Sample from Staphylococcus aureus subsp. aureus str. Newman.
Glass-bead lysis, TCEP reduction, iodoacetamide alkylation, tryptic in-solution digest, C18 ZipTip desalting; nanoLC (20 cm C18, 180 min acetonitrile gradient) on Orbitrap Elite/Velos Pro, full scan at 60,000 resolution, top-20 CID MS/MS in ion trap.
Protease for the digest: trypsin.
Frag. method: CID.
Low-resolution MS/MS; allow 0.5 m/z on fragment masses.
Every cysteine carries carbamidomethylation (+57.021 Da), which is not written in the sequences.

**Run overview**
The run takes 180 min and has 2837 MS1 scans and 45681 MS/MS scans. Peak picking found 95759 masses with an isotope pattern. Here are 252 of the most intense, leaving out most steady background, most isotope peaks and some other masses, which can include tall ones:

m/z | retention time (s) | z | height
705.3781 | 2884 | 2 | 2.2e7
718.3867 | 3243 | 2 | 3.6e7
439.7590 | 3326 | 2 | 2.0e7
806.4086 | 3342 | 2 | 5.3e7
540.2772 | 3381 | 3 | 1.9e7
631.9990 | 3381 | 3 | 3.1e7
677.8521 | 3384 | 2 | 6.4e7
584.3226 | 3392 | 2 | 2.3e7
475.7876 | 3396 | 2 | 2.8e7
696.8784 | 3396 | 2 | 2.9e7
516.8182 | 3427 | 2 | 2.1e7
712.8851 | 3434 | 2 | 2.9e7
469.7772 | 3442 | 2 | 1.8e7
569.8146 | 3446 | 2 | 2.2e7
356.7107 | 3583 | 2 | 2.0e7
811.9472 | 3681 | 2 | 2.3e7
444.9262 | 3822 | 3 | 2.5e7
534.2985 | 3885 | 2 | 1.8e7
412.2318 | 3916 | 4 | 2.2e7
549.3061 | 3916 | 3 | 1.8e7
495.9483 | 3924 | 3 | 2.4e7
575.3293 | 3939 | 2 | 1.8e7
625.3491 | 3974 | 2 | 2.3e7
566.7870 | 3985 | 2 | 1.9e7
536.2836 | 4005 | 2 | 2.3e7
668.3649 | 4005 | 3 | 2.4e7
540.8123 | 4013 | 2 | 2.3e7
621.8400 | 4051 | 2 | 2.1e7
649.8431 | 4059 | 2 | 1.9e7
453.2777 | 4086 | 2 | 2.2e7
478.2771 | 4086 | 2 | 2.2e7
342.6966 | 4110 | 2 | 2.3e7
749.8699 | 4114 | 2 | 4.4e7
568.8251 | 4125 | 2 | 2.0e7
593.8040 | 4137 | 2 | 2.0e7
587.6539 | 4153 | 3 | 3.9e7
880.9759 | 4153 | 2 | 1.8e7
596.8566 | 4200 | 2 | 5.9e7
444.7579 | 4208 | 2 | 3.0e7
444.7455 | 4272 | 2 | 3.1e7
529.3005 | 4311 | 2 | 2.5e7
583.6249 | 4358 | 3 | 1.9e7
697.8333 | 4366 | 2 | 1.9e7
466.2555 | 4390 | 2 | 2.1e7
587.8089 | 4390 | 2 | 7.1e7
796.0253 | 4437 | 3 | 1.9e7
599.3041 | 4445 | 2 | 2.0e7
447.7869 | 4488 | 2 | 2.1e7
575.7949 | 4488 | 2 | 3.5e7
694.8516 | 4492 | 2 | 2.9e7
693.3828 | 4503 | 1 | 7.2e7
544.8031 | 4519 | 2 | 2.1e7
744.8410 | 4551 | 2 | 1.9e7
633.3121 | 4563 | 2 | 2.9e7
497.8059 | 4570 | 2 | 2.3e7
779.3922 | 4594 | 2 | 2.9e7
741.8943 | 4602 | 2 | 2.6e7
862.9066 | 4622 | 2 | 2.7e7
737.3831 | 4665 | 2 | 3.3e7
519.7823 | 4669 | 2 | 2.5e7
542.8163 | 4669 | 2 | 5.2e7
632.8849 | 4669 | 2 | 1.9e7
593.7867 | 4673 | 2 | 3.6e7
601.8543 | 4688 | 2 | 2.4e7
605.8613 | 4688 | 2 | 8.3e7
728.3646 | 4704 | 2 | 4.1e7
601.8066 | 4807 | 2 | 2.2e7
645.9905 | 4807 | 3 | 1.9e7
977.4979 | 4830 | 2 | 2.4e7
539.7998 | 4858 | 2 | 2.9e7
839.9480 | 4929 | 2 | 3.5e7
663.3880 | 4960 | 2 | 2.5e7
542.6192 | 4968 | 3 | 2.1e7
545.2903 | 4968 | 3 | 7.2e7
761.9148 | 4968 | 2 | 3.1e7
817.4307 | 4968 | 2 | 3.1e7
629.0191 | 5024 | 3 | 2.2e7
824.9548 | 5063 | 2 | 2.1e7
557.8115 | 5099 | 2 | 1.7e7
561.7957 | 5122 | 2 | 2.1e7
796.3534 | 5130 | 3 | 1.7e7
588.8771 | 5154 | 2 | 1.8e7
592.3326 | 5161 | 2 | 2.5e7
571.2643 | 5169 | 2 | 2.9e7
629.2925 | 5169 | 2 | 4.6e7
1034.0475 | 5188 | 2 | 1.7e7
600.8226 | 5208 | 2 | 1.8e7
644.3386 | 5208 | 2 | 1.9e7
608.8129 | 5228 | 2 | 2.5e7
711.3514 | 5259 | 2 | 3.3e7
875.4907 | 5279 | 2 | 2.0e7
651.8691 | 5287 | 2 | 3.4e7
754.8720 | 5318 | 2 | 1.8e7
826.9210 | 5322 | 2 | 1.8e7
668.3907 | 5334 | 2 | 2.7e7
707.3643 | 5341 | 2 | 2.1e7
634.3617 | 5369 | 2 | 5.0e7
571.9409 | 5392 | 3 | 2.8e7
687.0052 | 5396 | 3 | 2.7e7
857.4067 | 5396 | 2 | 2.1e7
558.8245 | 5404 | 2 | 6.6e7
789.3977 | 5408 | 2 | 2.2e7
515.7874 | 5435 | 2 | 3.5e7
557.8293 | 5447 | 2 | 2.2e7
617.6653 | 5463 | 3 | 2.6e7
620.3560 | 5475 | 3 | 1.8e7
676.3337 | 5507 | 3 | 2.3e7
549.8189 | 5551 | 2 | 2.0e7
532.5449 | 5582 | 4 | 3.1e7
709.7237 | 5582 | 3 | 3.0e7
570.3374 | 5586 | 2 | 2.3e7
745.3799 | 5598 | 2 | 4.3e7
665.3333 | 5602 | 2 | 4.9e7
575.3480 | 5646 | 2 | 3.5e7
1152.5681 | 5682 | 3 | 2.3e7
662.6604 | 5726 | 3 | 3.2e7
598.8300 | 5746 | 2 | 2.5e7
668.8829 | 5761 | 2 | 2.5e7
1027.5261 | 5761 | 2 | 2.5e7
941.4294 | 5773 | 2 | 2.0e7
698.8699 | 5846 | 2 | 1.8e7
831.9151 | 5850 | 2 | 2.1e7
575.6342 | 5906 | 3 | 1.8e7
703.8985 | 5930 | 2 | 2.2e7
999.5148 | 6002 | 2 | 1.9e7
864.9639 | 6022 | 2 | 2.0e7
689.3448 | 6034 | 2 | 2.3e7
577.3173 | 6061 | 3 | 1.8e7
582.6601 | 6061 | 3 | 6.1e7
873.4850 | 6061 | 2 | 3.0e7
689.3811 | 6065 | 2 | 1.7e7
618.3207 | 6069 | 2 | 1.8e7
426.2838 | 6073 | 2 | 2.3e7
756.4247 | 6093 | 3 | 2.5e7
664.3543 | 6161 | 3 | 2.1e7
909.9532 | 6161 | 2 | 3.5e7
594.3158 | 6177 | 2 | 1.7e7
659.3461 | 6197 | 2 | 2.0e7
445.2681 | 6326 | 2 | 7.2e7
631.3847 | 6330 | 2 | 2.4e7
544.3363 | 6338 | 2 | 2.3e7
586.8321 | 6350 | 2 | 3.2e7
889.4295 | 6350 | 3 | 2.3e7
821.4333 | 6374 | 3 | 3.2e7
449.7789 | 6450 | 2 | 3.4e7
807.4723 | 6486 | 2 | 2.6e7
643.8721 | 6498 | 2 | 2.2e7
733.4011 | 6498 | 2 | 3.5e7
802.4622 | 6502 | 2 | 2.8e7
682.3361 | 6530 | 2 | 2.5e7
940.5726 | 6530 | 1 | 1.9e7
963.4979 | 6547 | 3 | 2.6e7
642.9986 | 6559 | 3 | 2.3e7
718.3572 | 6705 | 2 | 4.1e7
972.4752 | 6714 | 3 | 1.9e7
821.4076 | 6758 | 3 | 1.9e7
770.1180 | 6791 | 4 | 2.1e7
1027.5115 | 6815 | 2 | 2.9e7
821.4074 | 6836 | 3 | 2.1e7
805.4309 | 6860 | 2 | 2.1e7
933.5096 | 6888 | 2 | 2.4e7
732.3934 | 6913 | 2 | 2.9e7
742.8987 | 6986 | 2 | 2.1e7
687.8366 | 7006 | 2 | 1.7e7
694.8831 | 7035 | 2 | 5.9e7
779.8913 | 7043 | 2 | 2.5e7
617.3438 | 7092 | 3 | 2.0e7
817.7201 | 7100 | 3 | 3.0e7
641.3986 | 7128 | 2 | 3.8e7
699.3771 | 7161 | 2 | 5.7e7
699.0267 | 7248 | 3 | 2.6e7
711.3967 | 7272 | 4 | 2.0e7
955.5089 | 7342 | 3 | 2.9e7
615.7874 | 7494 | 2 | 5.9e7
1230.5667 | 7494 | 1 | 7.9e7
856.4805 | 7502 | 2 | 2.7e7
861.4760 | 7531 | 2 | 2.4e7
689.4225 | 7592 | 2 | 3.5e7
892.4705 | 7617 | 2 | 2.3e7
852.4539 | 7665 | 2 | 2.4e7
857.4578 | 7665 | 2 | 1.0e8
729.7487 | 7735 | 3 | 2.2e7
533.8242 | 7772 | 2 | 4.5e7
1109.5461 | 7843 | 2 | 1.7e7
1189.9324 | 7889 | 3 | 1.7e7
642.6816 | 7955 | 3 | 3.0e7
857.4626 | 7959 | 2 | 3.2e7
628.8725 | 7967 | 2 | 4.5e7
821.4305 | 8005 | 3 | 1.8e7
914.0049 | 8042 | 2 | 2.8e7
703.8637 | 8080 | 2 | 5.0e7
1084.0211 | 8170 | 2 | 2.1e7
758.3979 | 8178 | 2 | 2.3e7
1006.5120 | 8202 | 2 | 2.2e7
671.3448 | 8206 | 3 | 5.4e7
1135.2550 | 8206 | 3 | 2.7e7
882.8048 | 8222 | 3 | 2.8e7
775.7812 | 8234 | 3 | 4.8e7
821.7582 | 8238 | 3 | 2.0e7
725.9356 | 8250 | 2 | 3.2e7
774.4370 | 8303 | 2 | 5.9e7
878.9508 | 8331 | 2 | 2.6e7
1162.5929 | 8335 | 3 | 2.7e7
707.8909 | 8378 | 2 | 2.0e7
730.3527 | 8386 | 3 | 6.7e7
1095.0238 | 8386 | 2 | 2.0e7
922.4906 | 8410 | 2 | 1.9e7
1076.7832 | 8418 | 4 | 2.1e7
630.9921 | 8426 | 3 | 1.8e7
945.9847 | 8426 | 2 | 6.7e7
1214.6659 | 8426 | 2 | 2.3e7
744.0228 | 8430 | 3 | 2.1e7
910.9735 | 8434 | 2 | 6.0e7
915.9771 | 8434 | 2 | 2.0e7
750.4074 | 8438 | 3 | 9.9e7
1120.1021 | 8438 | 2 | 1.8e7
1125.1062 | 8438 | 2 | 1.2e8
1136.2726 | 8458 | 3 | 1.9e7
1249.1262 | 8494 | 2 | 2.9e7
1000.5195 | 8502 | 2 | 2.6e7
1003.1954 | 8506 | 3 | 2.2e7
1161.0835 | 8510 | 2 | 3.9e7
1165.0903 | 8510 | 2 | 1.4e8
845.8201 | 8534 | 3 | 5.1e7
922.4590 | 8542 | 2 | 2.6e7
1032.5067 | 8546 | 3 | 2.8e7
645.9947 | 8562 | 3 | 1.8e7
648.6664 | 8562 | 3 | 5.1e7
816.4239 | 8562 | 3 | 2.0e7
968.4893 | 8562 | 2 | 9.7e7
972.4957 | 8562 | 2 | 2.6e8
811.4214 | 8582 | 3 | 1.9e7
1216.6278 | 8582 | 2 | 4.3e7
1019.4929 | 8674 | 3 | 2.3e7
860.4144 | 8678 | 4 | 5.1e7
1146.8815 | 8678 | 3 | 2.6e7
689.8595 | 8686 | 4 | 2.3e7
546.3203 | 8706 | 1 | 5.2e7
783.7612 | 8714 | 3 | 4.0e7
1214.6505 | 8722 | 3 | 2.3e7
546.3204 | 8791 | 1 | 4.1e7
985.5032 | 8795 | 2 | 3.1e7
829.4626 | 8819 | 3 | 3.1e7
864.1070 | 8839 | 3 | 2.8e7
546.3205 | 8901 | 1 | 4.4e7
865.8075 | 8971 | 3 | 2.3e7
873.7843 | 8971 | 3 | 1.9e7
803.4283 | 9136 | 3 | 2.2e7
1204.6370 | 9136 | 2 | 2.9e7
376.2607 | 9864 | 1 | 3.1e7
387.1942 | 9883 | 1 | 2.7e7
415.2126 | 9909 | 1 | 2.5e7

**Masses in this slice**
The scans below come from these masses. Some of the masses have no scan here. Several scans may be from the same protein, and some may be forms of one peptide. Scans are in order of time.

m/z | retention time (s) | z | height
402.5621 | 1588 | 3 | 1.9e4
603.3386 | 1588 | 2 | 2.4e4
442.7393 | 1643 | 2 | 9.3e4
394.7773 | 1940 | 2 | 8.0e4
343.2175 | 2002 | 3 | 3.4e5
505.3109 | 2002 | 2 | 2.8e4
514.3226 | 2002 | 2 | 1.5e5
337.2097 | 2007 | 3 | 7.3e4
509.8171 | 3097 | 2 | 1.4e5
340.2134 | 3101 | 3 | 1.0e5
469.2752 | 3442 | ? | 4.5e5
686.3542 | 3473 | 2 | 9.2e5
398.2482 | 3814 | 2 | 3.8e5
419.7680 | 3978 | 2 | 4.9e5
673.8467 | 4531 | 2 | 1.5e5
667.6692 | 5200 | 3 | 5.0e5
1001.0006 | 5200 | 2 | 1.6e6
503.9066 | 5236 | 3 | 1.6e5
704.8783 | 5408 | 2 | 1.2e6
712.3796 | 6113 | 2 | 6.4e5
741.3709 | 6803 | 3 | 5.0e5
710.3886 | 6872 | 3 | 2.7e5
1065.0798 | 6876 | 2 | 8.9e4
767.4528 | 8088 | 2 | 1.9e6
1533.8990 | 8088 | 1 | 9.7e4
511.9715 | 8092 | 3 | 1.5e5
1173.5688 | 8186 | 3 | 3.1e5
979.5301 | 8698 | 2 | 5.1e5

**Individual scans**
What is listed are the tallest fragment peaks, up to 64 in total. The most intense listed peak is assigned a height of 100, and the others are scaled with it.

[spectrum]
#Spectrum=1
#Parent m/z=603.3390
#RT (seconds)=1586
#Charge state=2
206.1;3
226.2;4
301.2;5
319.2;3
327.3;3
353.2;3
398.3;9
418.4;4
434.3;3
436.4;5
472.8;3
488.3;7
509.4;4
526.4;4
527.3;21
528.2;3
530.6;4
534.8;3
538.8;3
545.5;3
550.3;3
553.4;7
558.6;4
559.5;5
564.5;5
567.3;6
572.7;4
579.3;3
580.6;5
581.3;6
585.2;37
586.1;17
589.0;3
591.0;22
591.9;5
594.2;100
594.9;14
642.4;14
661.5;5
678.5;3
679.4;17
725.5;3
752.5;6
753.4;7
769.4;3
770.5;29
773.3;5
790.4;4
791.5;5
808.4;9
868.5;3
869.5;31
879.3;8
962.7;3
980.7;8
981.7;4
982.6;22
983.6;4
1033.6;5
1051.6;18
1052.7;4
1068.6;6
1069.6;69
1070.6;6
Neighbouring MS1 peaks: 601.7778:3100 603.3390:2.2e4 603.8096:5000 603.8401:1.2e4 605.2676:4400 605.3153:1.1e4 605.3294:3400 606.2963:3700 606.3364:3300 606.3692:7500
Peaks accounted for:
226.2: y2
327.3: y3
398.3: y4
527.3: y5
642.4: y6
770.5: y7
869.5: y8
982.6: y9
1069.6: y10
436.4: b4
564.5: b5
679.4: b6
808.4: b7
980.7: b9
1051.6: b10
509.4: y5-H2O
753.4: y7-NH3
206.1: b2-H2O
319.2: b3-H2O
418.4: b4-H2O
661.5: b6-H2O
790.4: b7-H2O
791.5: b7-NH3
1033.6: b10-H2O
594.2: precursor-H2O++
528.2: y5 isotope
981.7: b9 isotope
983.6: y9 isotope
1052.7: b10 isotope
1070.6: y10 isotope
Putative peptide: K[+8.0142]SLVQDEATAK[+8.0142]
Confidence in the match: 0.99

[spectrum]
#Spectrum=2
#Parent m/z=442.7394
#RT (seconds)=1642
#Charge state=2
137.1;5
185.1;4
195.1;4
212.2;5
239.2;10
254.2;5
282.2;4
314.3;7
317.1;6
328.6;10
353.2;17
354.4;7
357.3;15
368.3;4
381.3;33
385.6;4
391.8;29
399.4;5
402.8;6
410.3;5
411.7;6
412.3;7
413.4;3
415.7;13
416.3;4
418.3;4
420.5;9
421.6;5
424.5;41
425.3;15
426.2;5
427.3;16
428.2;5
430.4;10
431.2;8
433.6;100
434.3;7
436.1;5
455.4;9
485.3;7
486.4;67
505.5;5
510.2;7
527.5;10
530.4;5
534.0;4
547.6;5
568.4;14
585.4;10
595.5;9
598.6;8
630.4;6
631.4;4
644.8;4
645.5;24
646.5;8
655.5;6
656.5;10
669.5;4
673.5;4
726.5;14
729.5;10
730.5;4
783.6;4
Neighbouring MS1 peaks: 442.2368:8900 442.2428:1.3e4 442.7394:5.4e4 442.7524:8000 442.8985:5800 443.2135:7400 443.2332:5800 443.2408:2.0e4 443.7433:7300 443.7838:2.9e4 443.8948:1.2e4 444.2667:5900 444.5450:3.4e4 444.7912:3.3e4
Peaks accounted for:
185.1: y1
357.3: y3
486.4: y4
585.4: y5
656.5: y6
399.4: b4
239.2: y2-NH3
568.4: y5-NH3
282.2: b3-H2O
381.3: b4-H2O
433.6: precursor-H2O++
Putative peptide: EVAVETAR[+10.0083]
Confidence in the match: 0.99

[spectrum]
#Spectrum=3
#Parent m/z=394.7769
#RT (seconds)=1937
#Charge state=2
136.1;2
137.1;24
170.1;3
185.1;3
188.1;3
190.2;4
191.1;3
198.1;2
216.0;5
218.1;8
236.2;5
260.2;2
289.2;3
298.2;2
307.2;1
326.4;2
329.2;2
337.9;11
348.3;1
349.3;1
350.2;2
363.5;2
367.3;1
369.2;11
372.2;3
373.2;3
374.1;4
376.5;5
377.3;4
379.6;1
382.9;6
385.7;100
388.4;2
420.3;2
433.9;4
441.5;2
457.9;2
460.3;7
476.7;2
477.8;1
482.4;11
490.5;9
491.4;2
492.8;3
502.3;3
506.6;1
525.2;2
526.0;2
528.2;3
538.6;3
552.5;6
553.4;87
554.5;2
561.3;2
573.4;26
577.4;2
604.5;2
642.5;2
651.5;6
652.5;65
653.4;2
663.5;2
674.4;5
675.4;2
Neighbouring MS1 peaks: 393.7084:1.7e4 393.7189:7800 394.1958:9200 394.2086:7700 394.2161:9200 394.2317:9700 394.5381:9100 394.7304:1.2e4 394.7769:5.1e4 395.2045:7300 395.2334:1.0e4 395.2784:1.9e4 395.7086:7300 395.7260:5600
Peaks accounted for:
185.1: y1
369.2: y3
482.4: y4
553.4: y5
652.5: y6
236.2: b2
420.3: b4
491.4: b5
604.5: b6
218.1: b2-H2O
289.2: b3-H2O
385.7: precursor-H2O++
554.5: y5 isotope
653.4: y6 isotope
Putative peptide: K[+8.0142]VAIALR[+10.0083]
Confidence in the match: 0.99

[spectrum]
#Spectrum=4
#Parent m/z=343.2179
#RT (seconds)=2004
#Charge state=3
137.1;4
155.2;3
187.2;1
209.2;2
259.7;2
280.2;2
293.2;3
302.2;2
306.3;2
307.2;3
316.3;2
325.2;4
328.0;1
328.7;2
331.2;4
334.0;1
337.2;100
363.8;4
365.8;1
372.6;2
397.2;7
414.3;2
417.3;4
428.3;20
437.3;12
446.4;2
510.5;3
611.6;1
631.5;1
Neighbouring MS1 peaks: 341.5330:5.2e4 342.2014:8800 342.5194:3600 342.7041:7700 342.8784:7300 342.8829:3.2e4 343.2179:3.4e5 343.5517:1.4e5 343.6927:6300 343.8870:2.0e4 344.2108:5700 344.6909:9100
Peaks accounted for:
155.2: y1
397.2: y3
510.5: y4
306.3: y5++
280.2: b2
417.3: b3
209.2: b3++
259.7: b4++
631.5: b5
316.3: b5++
437.3: b7++
137.1: y1-H2O
307.2: b5-H2O++
363.8: b6-H2O++
428.3: b7-H2O++
337.2: precursor-H2O+++
Putative peptide: R[+10.0083]LHTILEK[+8.0142]
Confidence in the match: 0.99

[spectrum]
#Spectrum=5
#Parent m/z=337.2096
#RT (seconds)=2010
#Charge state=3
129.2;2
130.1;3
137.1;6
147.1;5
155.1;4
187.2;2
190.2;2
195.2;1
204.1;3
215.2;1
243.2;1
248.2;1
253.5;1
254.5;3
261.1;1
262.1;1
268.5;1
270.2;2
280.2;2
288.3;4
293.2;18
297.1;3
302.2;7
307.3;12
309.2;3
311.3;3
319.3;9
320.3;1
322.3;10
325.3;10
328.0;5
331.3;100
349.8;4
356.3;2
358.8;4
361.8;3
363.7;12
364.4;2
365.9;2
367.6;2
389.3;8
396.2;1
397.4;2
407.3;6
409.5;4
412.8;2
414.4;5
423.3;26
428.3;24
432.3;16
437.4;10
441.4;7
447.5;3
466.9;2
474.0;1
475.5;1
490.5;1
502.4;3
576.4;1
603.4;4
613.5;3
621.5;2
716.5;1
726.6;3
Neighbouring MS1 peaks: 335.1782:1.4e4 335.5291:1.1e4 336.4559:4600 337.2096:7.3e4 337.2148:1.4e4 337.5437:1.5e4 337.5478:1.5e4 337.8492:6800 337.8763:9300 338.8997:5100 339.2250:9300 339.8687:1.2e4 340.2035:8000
Peaks accounted for:
147.1: y1
502.4: y4
407.3: b3
311.3: b5++
432.3: b7++
293.2: y5-H2O++
423.3: b7-H2O++
331.3: precursor-H2O+++
Putative peptide: RLHTILEK
Confidence in the match: 0.99

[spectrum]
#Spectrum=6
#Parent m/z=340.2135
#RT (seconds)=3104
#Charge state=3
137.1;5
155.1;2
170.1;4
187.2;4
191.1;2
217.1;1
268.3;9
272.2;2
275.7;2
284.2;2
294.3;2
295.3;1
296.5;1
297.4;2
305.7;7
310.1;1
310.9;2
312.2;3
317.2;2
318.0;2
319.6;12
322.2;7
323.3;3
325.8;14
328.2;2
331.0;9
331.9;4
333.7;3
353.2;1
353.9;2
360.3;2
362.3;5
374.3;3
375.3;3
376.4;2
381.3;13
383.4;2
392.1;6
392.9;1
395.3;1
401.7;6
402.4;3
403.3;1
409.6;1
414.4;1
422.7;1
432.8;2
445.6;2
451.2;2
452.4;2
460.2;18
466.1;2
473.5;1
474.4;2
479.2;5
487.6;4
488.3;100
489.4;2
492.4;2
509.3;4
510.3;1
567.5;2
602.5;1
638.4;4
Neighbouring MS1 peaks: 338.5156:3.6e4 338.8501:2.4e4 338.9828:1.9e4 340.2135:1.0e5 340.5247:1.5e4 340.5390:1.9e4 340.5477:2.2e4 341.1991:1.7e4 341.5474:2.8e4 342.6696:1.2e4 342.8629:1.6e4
Peaks accounted for:
268.3: y2
381.3: y3
284.2: y4++
460.2: y7++
638.4: b5
319.6: b5++
432.8: b7++
Putative peptide: VK[+8.0142]SEWIIK[+8.0142]
Confidence in the match: 0.99

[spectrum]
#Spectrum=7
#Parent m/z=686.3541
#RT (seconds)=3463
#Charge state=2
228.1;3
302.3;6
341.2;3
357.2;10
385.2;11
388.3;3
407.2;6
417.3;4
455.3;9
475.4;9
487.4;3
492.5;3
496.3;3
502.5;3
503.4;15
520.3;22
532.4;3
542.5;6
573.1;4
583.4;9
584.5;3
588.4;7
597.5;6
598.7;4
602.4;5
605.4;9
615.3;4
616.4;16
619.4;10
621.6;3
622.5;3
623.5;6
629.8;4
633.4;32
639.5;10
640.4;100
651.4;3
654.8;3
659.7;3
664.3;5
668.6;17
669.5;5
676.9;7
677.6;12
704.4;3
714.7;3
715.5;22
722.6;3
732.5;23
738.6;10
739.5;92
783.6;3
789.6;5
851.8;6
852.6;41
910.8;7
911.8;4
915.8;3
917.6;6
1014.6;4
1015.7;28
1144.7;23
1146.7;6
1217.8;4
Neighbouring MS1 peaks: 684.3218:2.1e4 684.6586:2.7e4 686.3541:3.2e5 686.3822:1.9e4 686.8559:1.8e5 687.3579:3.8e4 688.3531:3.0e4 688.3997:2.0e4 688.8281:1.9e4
Peaks accounted for:
341.2: y3
455.3: y4
583.4: y5
640.4: y6
739.5: y7
852.6: y8
1015.7: y9
1144.7: y10
228.1: b2
357.2: b3
520.3: b4
633.4: b5
732.5: b6
789.6: b7
917.6: b8
1146.7: b10
1217.8: b11
623.5: y6-NH3
503.4: b4-NH3
616.4: b5-NH3
715.5: b6-NH3
1014.6: b9-NH3
605.4: a5
677.6: precursor-H2O++
584.5: y5 isotope
Putative peptide: LNEYIVGQNDAK[+8.0142]
Confidence in the match: 0.99

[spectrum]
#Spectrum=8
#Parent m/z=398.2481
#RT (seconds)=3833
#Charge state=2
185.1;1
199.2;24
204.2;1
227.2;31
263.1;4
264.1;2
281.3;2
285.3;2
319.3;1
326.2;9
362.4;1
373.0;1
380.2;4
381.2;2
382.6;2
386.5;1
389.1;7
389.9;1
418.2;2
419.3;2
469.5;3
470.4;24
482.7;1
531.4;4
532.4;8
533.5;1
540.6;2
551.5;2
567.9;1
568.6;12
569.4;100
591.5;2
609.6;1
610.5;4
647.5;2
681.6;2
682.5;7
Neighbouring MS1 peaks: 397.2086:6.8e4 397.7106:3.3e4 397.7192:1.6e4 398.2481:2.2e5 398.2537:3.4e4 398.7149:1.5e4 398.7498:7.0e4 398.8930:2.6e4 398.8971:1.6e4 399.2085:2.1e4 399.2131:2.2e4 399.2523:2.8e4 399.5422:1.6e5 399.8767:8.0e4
Peaks accounted for:
470.4: y4
569.4: y5
682.5: y6
227.2: b2
326.2: b3
199.2: a2
Putative peptide: LLVPSMK[+8.0142]
Confidence in the match: 0.98

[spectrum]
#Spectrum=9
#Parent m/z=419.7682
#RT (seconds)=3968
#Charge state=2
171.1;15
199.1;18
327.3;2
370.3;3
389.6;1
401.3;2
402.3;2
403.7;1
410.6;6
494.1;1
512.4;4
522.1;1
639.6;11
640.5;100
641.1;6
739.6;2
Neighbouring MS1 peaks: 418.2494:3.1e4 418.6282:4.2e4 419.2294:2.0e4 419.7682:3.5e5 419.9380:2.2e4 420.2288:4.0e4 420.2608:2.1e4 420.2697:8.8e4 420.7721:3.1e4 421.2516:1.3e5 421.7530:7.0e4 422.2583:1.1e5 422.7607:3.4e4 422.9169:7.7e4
Peaks accounted for:
512.4: y4
640.5: y6
739.6: y7
370.3: y7++
199.1: b2
327.3: b4
171.1: a2
Putative peptide: VVGAPFIK[+8.0142]
Confidence in the match: 0.75
Other contenders: other 0.25

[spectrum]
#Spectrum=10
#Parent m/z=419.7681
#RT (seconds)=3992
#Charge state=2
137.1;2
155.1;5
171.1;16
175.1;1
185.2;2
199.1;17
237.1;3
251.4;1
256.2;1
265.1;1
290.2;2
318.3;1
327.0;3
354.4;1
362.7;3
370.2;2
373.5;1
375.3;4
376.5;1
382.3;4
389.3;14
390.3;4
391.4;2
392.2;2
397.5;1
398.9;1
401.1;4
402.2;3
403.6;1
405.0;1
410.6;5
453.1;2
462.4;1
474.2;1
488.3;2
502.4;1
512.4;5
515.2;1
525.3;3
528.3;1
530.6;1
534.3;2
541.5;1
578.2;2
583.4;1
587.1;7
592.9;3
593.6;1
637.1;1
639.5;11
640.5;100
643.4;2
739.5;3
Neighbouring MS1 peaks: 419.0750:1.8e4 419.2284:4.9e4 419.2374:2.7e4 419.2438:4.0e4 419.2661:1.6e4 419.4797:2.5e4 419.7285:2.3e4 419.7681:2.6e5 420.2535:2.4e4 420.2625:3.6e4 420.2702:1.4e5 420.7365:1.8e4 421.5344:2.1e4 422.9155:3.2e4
Peaks accounted for:
155.1: y1
512.4: y4
640.5: y6
739.5: y7
199.1: b2
137.1: y1-H2O
171.1: a2
Putative peptide: VVGAPFIK[+8.0142]
Confidence in the match: 0.98

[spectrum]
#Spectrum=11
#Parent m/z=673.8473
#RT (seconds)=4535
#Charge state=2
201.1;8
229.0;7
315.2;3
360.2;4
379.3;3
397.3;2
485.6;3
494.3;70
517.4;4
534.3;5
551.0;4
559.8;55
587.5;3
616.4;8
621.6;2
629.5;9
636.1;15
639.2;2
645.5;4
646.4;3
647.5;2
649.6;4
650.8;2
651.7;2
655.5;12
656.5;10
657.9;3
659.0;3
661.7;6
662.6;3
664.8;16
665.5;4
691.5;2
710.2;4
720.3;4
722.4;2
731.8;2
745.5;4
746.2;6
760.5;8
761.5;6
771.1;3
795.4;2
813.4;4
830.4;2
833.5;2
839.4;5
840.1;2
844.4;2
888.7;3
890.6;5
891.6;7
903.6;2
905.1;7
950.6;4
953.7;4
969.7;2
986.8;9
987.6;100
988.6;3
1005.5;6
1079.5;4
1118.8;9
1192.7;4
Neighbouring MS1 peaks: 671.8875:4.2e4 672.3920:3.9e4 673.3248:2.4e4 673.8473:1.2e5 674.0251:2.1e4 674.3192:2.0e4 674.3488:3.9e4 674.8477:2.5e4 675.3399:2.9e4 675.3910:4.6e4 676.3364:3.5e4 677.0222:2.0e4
Peaks accounted for:
397.3: y3
534.3: y4
890.6: y7
987.6: y8
494.3: y8++
1118.8: y9
559.8: y9++
229.0: b2
360.2: b3
813.4: b7
950.6: b8
1079.5: b9
1192.7: b10
379.3: y3-H2O
517.4: y4-NH3
629.5: y5-H2O
969.7: y8-H2O
795.4: b7-H2O
201.1: a2
664.8: precursor-H2O++
988.6: y8 isotope
Putative peptide: DLMPENLHEIK[+8.0142]
Confidence in the match: 0.99

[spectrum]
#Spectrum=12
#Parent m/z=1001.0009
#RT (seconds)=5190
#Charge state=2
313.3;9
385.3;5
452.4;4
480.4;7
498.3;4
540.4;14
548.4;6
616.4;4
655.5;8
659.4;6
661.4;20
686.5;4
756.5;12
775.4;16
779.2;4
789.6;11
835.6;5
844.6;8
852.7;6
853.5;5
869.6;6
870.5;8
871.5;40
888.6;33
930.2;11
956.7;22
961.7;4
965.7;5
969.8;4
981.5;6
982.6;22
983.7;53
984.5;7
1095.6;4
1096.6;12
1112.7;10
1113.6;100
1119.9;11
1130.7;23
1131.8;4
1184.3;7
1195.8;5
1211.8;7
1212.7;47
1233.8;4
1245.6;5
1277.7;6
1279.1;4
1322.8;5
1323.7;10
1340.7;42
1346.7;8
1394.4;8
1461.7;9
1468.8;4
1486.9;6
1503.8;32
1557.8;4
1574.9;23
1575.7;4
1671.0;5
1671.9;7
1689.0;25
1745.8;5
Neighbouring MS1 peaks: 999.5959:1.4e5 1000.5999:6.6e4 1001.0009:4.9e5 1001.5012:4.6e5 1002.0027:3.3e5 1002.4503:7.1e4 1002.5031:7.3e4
Peaks accounted for:
313.3: y3
540.4: y5
655.5: y6
756.5: y7
871.5: y8
1113.6: y10
1212.7: y11
1340.7: y12
1503.8: y13
1574.9: y14
844.6: y15++
498.3: b5
661.4: b6
789.6: b7
888.6: b8
1130.7: b10
1245.6: b11
1346.7: b12
1461.7: b13
1689.0: b15
1745.8: b16
981.5: y9-H2O
1095.6: y10-H2O
1096.6: y10-NH3
548.4: y10-H2O++
1195.8: y11-NH3
1322.8: y12-H2O
1323.7: y12-NH3
1486.9: y13-NH3
835.6: y15-H2O++
480.4: b5-H2O
870.5: b8-H2O
1112.7: b10-H2O
1671.9: b15-NH3
1131.8: b10 isotope
Putative peptide: LAEIAYQVNQDTDNIGAR[+10.0083]
Confidence in the match: 0.99

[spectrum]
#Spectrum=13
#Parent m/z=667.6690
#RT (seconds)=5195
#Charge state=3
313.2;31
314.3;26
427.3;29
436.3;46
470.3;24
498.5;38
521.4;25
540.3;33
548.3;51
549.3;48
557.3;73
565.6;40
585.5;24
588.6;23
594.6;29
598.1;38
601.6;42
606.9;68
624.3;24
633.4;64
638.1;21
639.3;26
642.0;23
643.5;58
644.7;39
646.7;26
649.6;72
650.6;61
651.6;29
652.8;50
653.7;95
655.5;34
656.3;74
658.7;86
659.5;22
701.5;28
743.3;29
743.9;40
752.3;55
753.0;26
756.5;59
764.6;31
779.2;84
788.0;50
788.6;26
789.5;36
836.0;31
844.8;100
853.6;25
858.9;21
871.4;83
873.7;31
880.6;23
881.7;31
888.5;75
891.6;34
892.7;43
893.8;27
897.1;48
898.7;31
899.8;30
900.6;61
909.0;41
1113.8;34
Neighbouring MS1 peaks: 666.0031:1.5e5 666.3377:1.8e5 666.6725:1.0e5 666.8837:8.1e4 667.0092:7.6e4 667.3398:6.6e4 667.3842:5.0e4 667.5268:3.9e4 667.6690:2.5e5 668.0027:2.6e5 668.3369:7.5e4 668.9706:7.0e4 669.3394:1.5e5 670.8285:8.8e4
Same neutral mass as scan 12, at another charge and at about the same time. Recurring here: scan 12's b5, b7, b8, y3, y5, y6, y7 and y8.
Peaks accounted for:
313.2: y3
540.3: y5
655.5: y6
756.5: y7
871.4: y8
557.3: y10++
606.9: y11++
752.3: y13++
788.0: y14++
427.3: b4
498.5: b5
789.5: b7
888.5: b8
788.6: b14++
873.7: b16++
470.3: a5
844.8: y15++ or b15++
909.0: y16++ or b17++
Putative peptide: LAEIAYQVNQDTDNIGAR[+10.0083]
Confidence in the match: 0.99

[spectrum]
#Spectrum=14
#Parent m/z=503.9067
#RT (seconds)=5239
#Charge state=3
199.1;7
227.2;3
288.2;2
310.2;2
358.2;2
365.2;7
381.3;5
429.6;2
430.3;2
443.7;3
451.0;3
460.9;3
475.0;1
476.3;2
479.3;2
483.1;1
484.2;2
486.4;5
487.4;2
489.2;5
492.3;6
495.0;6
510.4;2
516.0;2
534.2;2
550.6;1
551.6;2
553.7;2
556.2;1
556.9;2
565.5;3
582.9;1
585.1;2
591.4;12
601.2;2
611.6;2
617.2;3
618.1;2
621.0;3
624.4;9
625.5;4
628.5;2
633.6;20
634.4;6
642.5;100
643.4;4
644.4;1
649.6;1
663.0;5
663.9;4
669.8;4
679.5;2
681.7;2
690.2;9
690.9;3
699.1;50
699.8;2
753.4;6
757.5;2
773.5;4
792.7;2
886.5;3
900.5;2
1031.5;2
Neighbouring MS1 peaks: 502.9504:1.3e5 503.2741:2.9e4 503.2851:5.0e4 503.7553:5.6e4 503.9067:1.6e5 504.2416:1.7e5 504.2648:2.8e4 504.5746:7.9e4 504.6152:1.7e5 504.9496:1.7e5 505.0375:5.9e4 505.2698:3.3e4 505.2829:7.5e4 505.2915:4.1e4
Peaks accounted for:
381.3: y3
624.4: y5
753.4: y6
900.5: y7
451.0: y7++
1031.5: y8
585.1: y9++
642.5: y10++
699.1: y11++
227.2: b2
479.3: b4
757.5: b6
886.5: b7
443.7: b7++
565.5: b9++
633.6: y10-H2O++
690.2: y11-H2O++
625.5: y5 isotope
Putative peptide: LLDHMFENEAYK
Confidence in the match: 0.99

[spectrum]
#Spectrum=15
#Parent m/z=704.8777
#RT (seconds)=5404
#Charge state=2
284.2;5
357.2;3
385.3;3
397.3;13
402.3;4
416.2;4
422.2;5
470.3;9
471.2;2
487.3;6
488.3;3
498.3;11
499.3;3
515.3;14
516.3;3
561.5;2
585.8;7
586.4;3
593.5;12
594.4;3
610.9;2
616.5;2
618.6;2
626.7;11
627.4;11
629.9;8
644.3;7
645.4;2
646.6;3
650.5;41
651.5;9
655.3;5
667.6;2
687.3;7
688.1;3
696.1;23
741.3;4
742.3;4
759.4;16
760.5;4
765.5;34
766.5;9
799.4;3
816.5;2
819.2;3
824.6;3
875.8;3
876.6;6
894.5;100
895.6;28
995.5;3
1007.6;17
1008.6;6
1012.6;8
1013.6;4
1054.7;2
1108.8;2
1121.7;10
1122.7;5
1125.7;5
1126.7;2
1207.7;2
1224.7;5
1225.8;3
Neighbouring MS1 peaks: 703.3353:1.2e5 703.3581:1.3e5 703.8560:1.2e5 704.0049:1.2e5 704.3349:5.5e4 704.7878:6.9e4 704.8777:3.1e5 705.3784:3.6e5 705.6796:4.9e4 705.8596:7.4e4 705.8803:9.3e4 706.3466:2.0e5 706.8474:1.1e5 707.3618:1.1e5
Peaks accounted for:
284.2: y2
397.3: y3
593.5: y5
650.5: y6
765.5: y7
894.5: y8
1007.6: y9
1121.7: y10
561.5: y10++
626.7: y11++
402.3: b4
515.3: b5
644.3: b6
759.4: b7
816.5: b8
1012.6: b10
1125.7: b11
1224.7: b12
876.6: y8-H2O
385.3: b4-NH3
498.3: b5-NH3
627.4: b6-NH3
742.3: b7-NH3
799.4: b8-NH3
995.5: b10-NH3
1207.7: b12-NH3
487.3: a5
696.1: precursor-H2O++
499.3: b5-NH3 isotope
516.3: b5 isotope
594.4: y5 isotope
645.4: b6 isotope
651.5: y6 isotope
760.5: b7 isotope
766.5: y7 isotope
895.6: y8 isotope
1008.6: y9 isotope
1013.6: b10 isotope
1122.7: y10 isotope
1126.7: b11 isotope
1225.8: b12 isotope
Putative peptide: VGMNIEDGPVLVR[+10.0083]
Confidence in the match: 0.99

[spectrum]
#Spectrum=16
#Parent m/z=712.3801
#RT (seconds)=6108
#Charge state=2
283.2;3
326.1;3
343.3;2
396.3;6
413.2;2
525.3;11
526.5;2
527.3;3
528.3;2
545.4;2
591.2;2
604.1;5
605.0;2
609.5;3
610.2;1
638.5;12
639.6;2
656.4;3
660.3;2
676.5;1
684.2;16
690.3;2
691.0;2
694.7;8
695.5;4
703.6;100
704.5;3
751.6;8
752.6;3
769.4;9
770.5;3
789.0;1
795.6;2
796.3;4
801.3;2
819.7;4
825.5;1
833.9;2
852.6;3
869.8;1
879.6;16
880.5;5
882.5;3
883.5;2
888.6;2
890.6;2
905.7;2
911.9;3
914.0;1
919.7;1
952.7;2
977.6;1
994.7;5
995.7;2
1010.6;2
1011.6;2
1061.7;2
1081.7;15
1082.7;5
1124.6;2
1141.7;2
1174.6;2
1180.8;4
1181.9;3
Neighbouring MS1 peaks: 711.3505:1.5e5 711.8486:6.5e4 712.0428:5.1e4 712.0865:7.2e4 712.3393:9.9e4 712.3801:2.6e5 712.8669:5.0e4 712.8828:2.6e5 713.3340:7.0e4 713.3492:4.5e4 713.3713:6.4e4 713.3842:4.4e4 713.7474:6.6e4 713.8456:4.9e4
Peaks accounted for:
283.2: y3
396.3: y4
525.3: y5
638.5: y6
751.6: y7
879.6: y8
994.7: y9
1081.7: y10
1180.8: y11
591.2: y11++
343.3: b3
326.1: b3-NH3
527.3: b5-H2O
656.4: b6-NH3
769.4: b7-NH3
882.5: b8-NH3
1011.6: b9-NH3
703.6: precursor-H2O++
526.5: y5 isotope
639.6: y6 isotope
752.6: y7 isotope
770.5: b7-NH3 isotope
880.5: y8 isotope
883.5: b8-NH3 isotope
995.7: y9 isotope
1082.7: y10 isotope
1181.9: y11 isotope
Putative peptide: QDVSDQLLELGAK[+8.0142]
Confidence in the match: 0.99

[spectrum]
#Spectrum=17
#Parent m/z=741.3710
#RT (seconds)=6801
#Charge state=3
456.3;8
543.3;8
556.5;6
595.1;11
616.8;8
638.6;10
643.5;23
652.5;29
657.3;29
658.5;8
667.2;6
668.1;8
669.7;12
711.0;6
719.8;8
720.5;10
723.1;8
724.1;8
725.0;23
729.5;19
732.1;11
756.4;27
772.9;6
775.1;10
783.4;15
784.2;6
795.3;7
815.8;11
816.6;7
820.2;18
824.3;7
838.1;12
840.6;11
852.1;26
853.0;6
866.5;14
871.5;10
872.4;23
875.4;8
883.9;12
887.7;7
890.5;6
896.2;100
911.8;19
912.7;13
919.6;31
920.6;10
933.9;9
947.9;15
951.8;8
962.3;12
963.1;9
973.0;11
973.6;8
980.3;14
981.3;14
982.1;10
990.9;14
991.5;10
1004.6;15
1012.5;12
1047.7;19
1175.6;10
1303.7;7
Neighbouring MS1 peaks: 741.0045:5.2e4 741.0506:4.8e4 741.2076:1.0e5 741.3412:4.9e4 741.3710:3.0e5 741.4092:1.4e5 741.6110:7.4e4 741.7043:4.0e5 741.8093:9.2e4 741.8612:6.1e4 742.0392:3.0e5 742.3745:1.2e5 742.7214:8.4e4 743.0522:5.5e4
Peaks accounted for:
456.3: y4
543.3: y5
657.3: y6
756.4: y7
919.6: y8
1047.7: y10
719.8: y13++
1012.5: b9
1175.6: b10
616.8: b11++
1303.7: b12
652.5: b12++
783.4: b14++
840.6: b15++
883.9: b16++
991.5: b18++
973.6: y9-NH3
711.0: y13-H2O++
643.5: b12-H2O++
725.0: b13-H2O++
871.5: a8 or y16-H2O++
658.5: y6 isotope
920.6: y8 isotope
Putative peptide: SFNNHLADLYGAYVNSTISK[+8.0142]
Confidence in the match: 0.90

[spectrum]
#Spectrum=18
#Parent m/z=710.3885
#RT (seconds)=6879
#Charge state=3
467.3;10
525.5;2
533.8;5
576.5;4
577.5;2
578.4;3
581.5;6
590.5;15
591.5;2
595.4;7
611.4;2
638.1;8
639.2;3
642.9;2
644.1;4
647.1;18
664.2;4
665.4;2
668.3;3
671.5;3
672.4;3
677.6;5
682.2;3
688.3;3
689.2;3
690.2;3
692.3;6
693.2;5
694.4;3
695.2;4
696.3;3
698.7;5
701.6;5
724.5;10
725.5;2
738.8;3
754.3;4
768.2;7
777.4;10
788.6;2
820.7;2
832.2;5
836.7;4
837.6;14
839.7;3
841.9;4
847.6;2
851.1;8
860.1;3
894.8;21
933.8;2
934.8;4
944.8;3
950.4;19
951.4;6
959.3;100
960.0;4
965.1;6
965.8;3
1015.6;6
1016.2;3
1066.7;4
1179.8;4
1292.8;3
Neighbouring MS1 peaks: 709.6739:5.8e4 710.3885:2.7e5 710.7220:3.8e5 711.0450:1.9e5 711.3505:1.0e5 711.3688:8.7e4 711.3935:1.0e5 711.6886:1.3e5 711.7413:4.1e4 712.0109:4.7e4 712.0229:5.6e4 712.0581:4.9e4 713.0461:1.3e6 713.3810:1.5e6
Peaks accounted for:
467.3: y4
595.4: y5
724.5: y6
837.6: y7
950.4: y8
965.1: y16++
1066.7: b9
1179.8: b10
590.5: b10++
1292.8: b11
647.1: b11++
725.5: y6 isotope
951.4: y8 isotope
Putative peptide: SIIEIMHNQILLEQPQSK[+8.0142]
Confidence in the match: 0.90

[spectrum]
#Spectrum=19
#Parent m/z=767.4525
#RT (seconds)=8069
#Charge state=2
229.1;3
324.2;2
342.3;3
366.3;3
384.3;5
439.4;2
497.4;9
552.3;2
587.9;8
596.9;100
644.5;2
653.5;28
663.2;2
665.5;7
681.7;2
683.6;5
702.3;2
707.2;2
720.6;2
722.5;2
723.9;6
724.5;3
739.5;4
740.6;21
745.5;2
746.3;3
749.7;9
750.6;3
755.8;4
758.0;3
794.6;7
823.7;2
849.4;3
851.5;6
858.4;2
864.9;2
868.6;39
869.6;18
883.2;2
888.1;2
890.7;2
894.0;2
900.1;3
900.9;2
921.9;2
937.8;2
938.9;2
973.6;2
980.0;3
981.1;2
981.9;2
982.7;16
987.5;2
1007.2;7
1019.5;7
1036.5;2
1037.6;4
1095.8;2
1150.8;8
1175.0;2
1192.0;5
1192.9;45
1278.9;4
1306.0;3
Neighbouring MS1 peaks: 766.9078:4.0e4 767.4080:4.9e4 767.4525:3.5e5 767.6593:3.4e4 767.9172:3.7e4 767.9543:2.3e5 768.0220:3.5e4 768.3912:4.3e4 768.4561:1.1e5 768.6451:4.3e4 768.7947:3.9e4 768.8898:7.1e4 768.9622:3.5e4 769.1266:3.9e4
Peaks accounted for:
384.3: y3
497.4: y4
683.6: y6
740.6: y7
869.6: y8
982.7: y9
1095.8: y10
1192.9: y11
596.9: y11++
1306.0: y12
653.5: y12++
229.1: b2
342.3: b3
439.4: b4
552.3: b5
794.6: b7
1037.6: b10
1150.8: b11
1278.9: b12
366.3: y3-H2O
722.5: y7-H2O
587.9: y11-H2O++
823.7: a8
Putative peptide: DILPILEGSVIQTK[+8.0142]
Confidence in the match: 0.99

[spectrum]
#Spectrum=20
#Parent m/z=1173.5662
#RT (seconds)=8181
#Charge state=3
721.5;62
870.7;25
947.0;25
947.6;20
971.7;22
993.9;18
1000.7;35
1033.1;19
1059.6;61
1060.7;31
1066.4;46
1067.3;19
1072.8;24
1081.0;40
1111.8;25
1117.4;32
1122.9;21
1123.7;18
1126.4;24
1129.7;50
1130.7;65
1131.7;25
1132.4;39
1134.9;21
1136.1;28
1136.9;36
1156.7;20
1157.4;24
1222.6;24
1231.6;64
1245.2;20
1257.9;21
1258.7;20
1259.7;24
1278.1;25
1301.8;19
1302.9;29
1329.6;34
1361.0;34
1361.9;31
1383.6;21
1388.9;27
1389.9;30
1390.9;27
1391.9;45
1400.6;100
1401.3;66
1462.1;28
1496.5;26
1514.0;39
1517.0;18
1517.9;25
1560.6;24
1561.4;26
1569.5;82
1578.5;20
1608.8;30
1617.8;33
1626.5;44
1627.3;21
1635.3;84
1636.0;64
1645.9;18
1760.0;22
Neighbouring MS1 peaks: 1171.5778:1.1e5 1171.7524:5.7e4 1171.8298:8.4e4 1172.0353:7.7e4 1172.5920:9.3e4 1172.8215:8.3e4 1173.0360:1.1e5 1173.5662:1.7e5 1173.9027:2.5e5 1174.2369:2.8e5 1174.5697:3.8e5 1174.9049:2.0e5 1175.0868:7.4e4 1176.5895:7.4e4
Peaks accounted for:
1000.7: y8
1129.7: y9
1257.9: y10
1388.9: y11
1517.0: y12
1136.9: y19++
1635.3: y29++
721.5: b6
1059.6: b10
1361.0: b13
1066.4: b20++
1122.9: b21-H2O++
1060.7: b10 isotope
1258.7: y10 isotope
1361.9: b13 isotope
Putative peptide: IK[+8.0142]VEQDPGALGMLGTNQNQQMQEMMNQLMPK[+8.0142]
Confidence in the match: 0.90

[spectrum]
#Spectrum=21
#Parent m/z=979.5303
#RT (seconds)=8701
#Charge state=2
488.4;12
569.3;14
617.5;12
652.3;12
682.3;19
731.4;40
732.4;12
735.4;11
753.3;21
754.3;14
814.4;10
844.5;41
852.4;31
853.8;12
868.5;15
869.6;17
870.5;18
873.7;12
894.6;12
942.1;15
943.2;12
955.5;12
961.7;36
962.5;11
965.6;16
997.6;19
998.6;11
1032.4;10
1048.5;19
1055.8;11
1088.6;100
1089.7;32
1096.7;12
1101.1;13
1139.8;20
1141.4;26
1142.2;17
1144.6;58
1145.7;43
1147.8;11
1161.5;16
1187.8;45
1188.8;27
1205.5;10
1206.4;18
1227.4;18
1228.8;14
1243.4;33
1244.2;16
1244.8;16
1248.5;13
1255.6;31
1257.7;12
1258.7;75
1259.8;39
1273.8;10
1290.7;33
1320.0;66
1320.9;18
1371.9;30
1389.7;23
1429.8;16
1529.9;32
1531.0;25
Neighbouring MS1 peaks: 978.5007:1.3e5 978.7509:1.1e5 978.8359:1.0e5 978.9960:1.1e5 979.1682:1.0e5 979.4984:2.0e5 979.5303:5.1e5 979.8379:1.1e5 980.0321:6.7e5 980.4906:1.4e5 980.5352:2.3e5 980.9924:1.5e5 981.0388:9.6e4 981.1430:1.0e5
Peaks accounted for:
488.4: y4
617.5: y5
731.4: y6
844.5: y7
1088.6: y9
1187.8: y10
1258.7: y11
1371.9: y12
1529.9: y14
870.5: b11
569.3: b8-H2O
682.3: b9-H2O
965.6: b12-H2O
1096.7: b13-H2O
732.4: y6 isotope
1089.7: y9 isotope
1188.8: y10 isotope
1259.8: y11 isotope
1531.0: y14 isotope
Putative peptide: GASGGVGTLAVLMLNELGYK[+8.0142]
Confidence in the match: 0.90

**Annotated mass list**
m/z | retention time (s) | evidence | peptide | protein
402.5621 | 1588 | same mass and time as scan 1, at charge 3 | K[+8.0142]SLVQDEATAK[+8.0142] | hslU
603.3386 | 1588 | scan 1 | K[+8.0142]SLVQDEATAK[+8.0142] | hslU
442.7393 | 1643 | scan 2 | EVAVETAR[+10.0083] | hslU
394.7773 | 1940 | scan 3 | K[+8.0142]VAIALR[+10.0083] | hslU
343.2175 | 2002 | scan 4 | R[+10.0083]LHTILEK[+8.0142] | hslU
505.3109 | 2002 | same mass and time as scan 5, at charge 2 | RLHTILEK | hslU
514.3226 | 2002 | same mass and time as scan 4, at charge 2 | R[+10.0083]LHTILEK[+8.0142] | hslU
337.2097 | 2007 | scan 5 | RLHTILEK | hslU
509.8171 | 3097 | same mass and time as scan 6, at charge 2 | VK[+8.0142]SEWIIK[+8.0142] | Zinc-containing alcohol dehydrogenase superfamily protein (A0A0H3KA68)
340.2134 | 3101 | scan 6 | VK[+8.0142]SEWIIK[+8.0142] | Zinc-containing alcohol dehydrogenase superfamily protein (A0A0H3KA68)
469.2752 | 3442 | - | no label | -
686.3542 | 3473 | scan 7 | LNEYIVGQNDAK[+8.0142] | hslU
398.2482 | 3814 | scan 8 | LLVPSMK[+8.0142] | hslU
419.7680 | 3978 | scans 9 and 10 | VVGAPFIK[+8.0142] | hslU
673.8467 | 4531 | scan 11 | DLMPENLHEIK[+8.0142] | Zinc-containing alcohol dehydrogenase superfamily protein (A0A0H3KA68)
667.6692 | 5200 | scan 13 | LAEIAYQVNQDTDNIGAR[+10.0083] | hslU
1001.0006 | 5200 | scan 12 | LAEIAYQVNQDTDNIGAR[+10.0083] | hslU
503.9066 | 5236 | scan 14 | LLDHMFENEAYK | Uncharacterized protein (A0A0H3KCG1)
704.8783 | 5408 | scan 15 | VGMNIEDGPVLVR[+10.0083] | Zinc-containing alcohol dehydrogenase superfamily protein (A0A0H3KA68)
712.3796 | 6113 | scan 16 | QDVSDQLLELGAK[+8.0142] | Zinc-containing alcohol dehydrogenase superfamily protein (A0A0H3KA68)
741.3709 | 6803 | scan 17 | SFNNHLADLYGAYVNSTISK[+8.0142] | Uncharacterized protein (A0A0H3KCG1)
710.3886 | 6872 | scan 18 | SIIEIMHNQILLEQPQSK[+8.0142] | Uncharacterized protein (A0A0H3KCG1)
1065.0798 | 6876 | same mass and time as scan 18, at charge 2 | SIIEIMHNQILLEQPQSK[+8.0142] | Uncharacterized protein (A0A0H3KCG1)
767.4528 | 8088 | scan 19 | DILPILEGSVIQTK[+8.0142] | hslU
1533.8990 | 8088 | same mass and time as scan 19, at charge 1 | DILPILEGSVIQTK[+8.0142] | hslU
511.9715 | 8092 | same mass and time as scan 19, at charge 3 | DILPILEGSVIQTK[+8.0142] | hslU
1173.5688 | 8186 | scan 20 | IK[+8.0142]VEQDPGALGMLGTNQNQQMQEMMNQLMPK[+8.0142] | hslU
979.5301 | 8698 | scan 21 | GASGGVGTLAVLMLNELGYK[+8.0142] | Zinc-containing alcohol dehydrogenase superfamily protein (A0A0H3KA68)

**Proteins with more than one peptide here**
- Scans 1, 2, 3, 4, 5, 7, 8, 10, 12, 13, 19 and 20: 10 peptides of ATP-dependent protease ATPase subunit HslU (hslU, A6QGF4). These scans cover residues 17-28, 30-36, 77-84, 120-130, 138-144, 203-233, 239-246, 304-317 and 400-425 of its 467 residues. Scan 9 may belong here too.
- Scans 6, 11, 15, 16 and 21: 5 peptides of Zinc-containing alcohol dehydrogenase superfamily protein (NWMN_2272, A0A0H3KA68). These scans cover residues 109-116, 146-178, 186-198 and 292-302 of its 334 residues.
- Scans 14, 17 and 18: 3 peptides of Uncharacterized protein (NWMN_1187, A0A0H3KCG1). These scans cover residues 59-78, 156-167 and 368-385 of its 421 residues.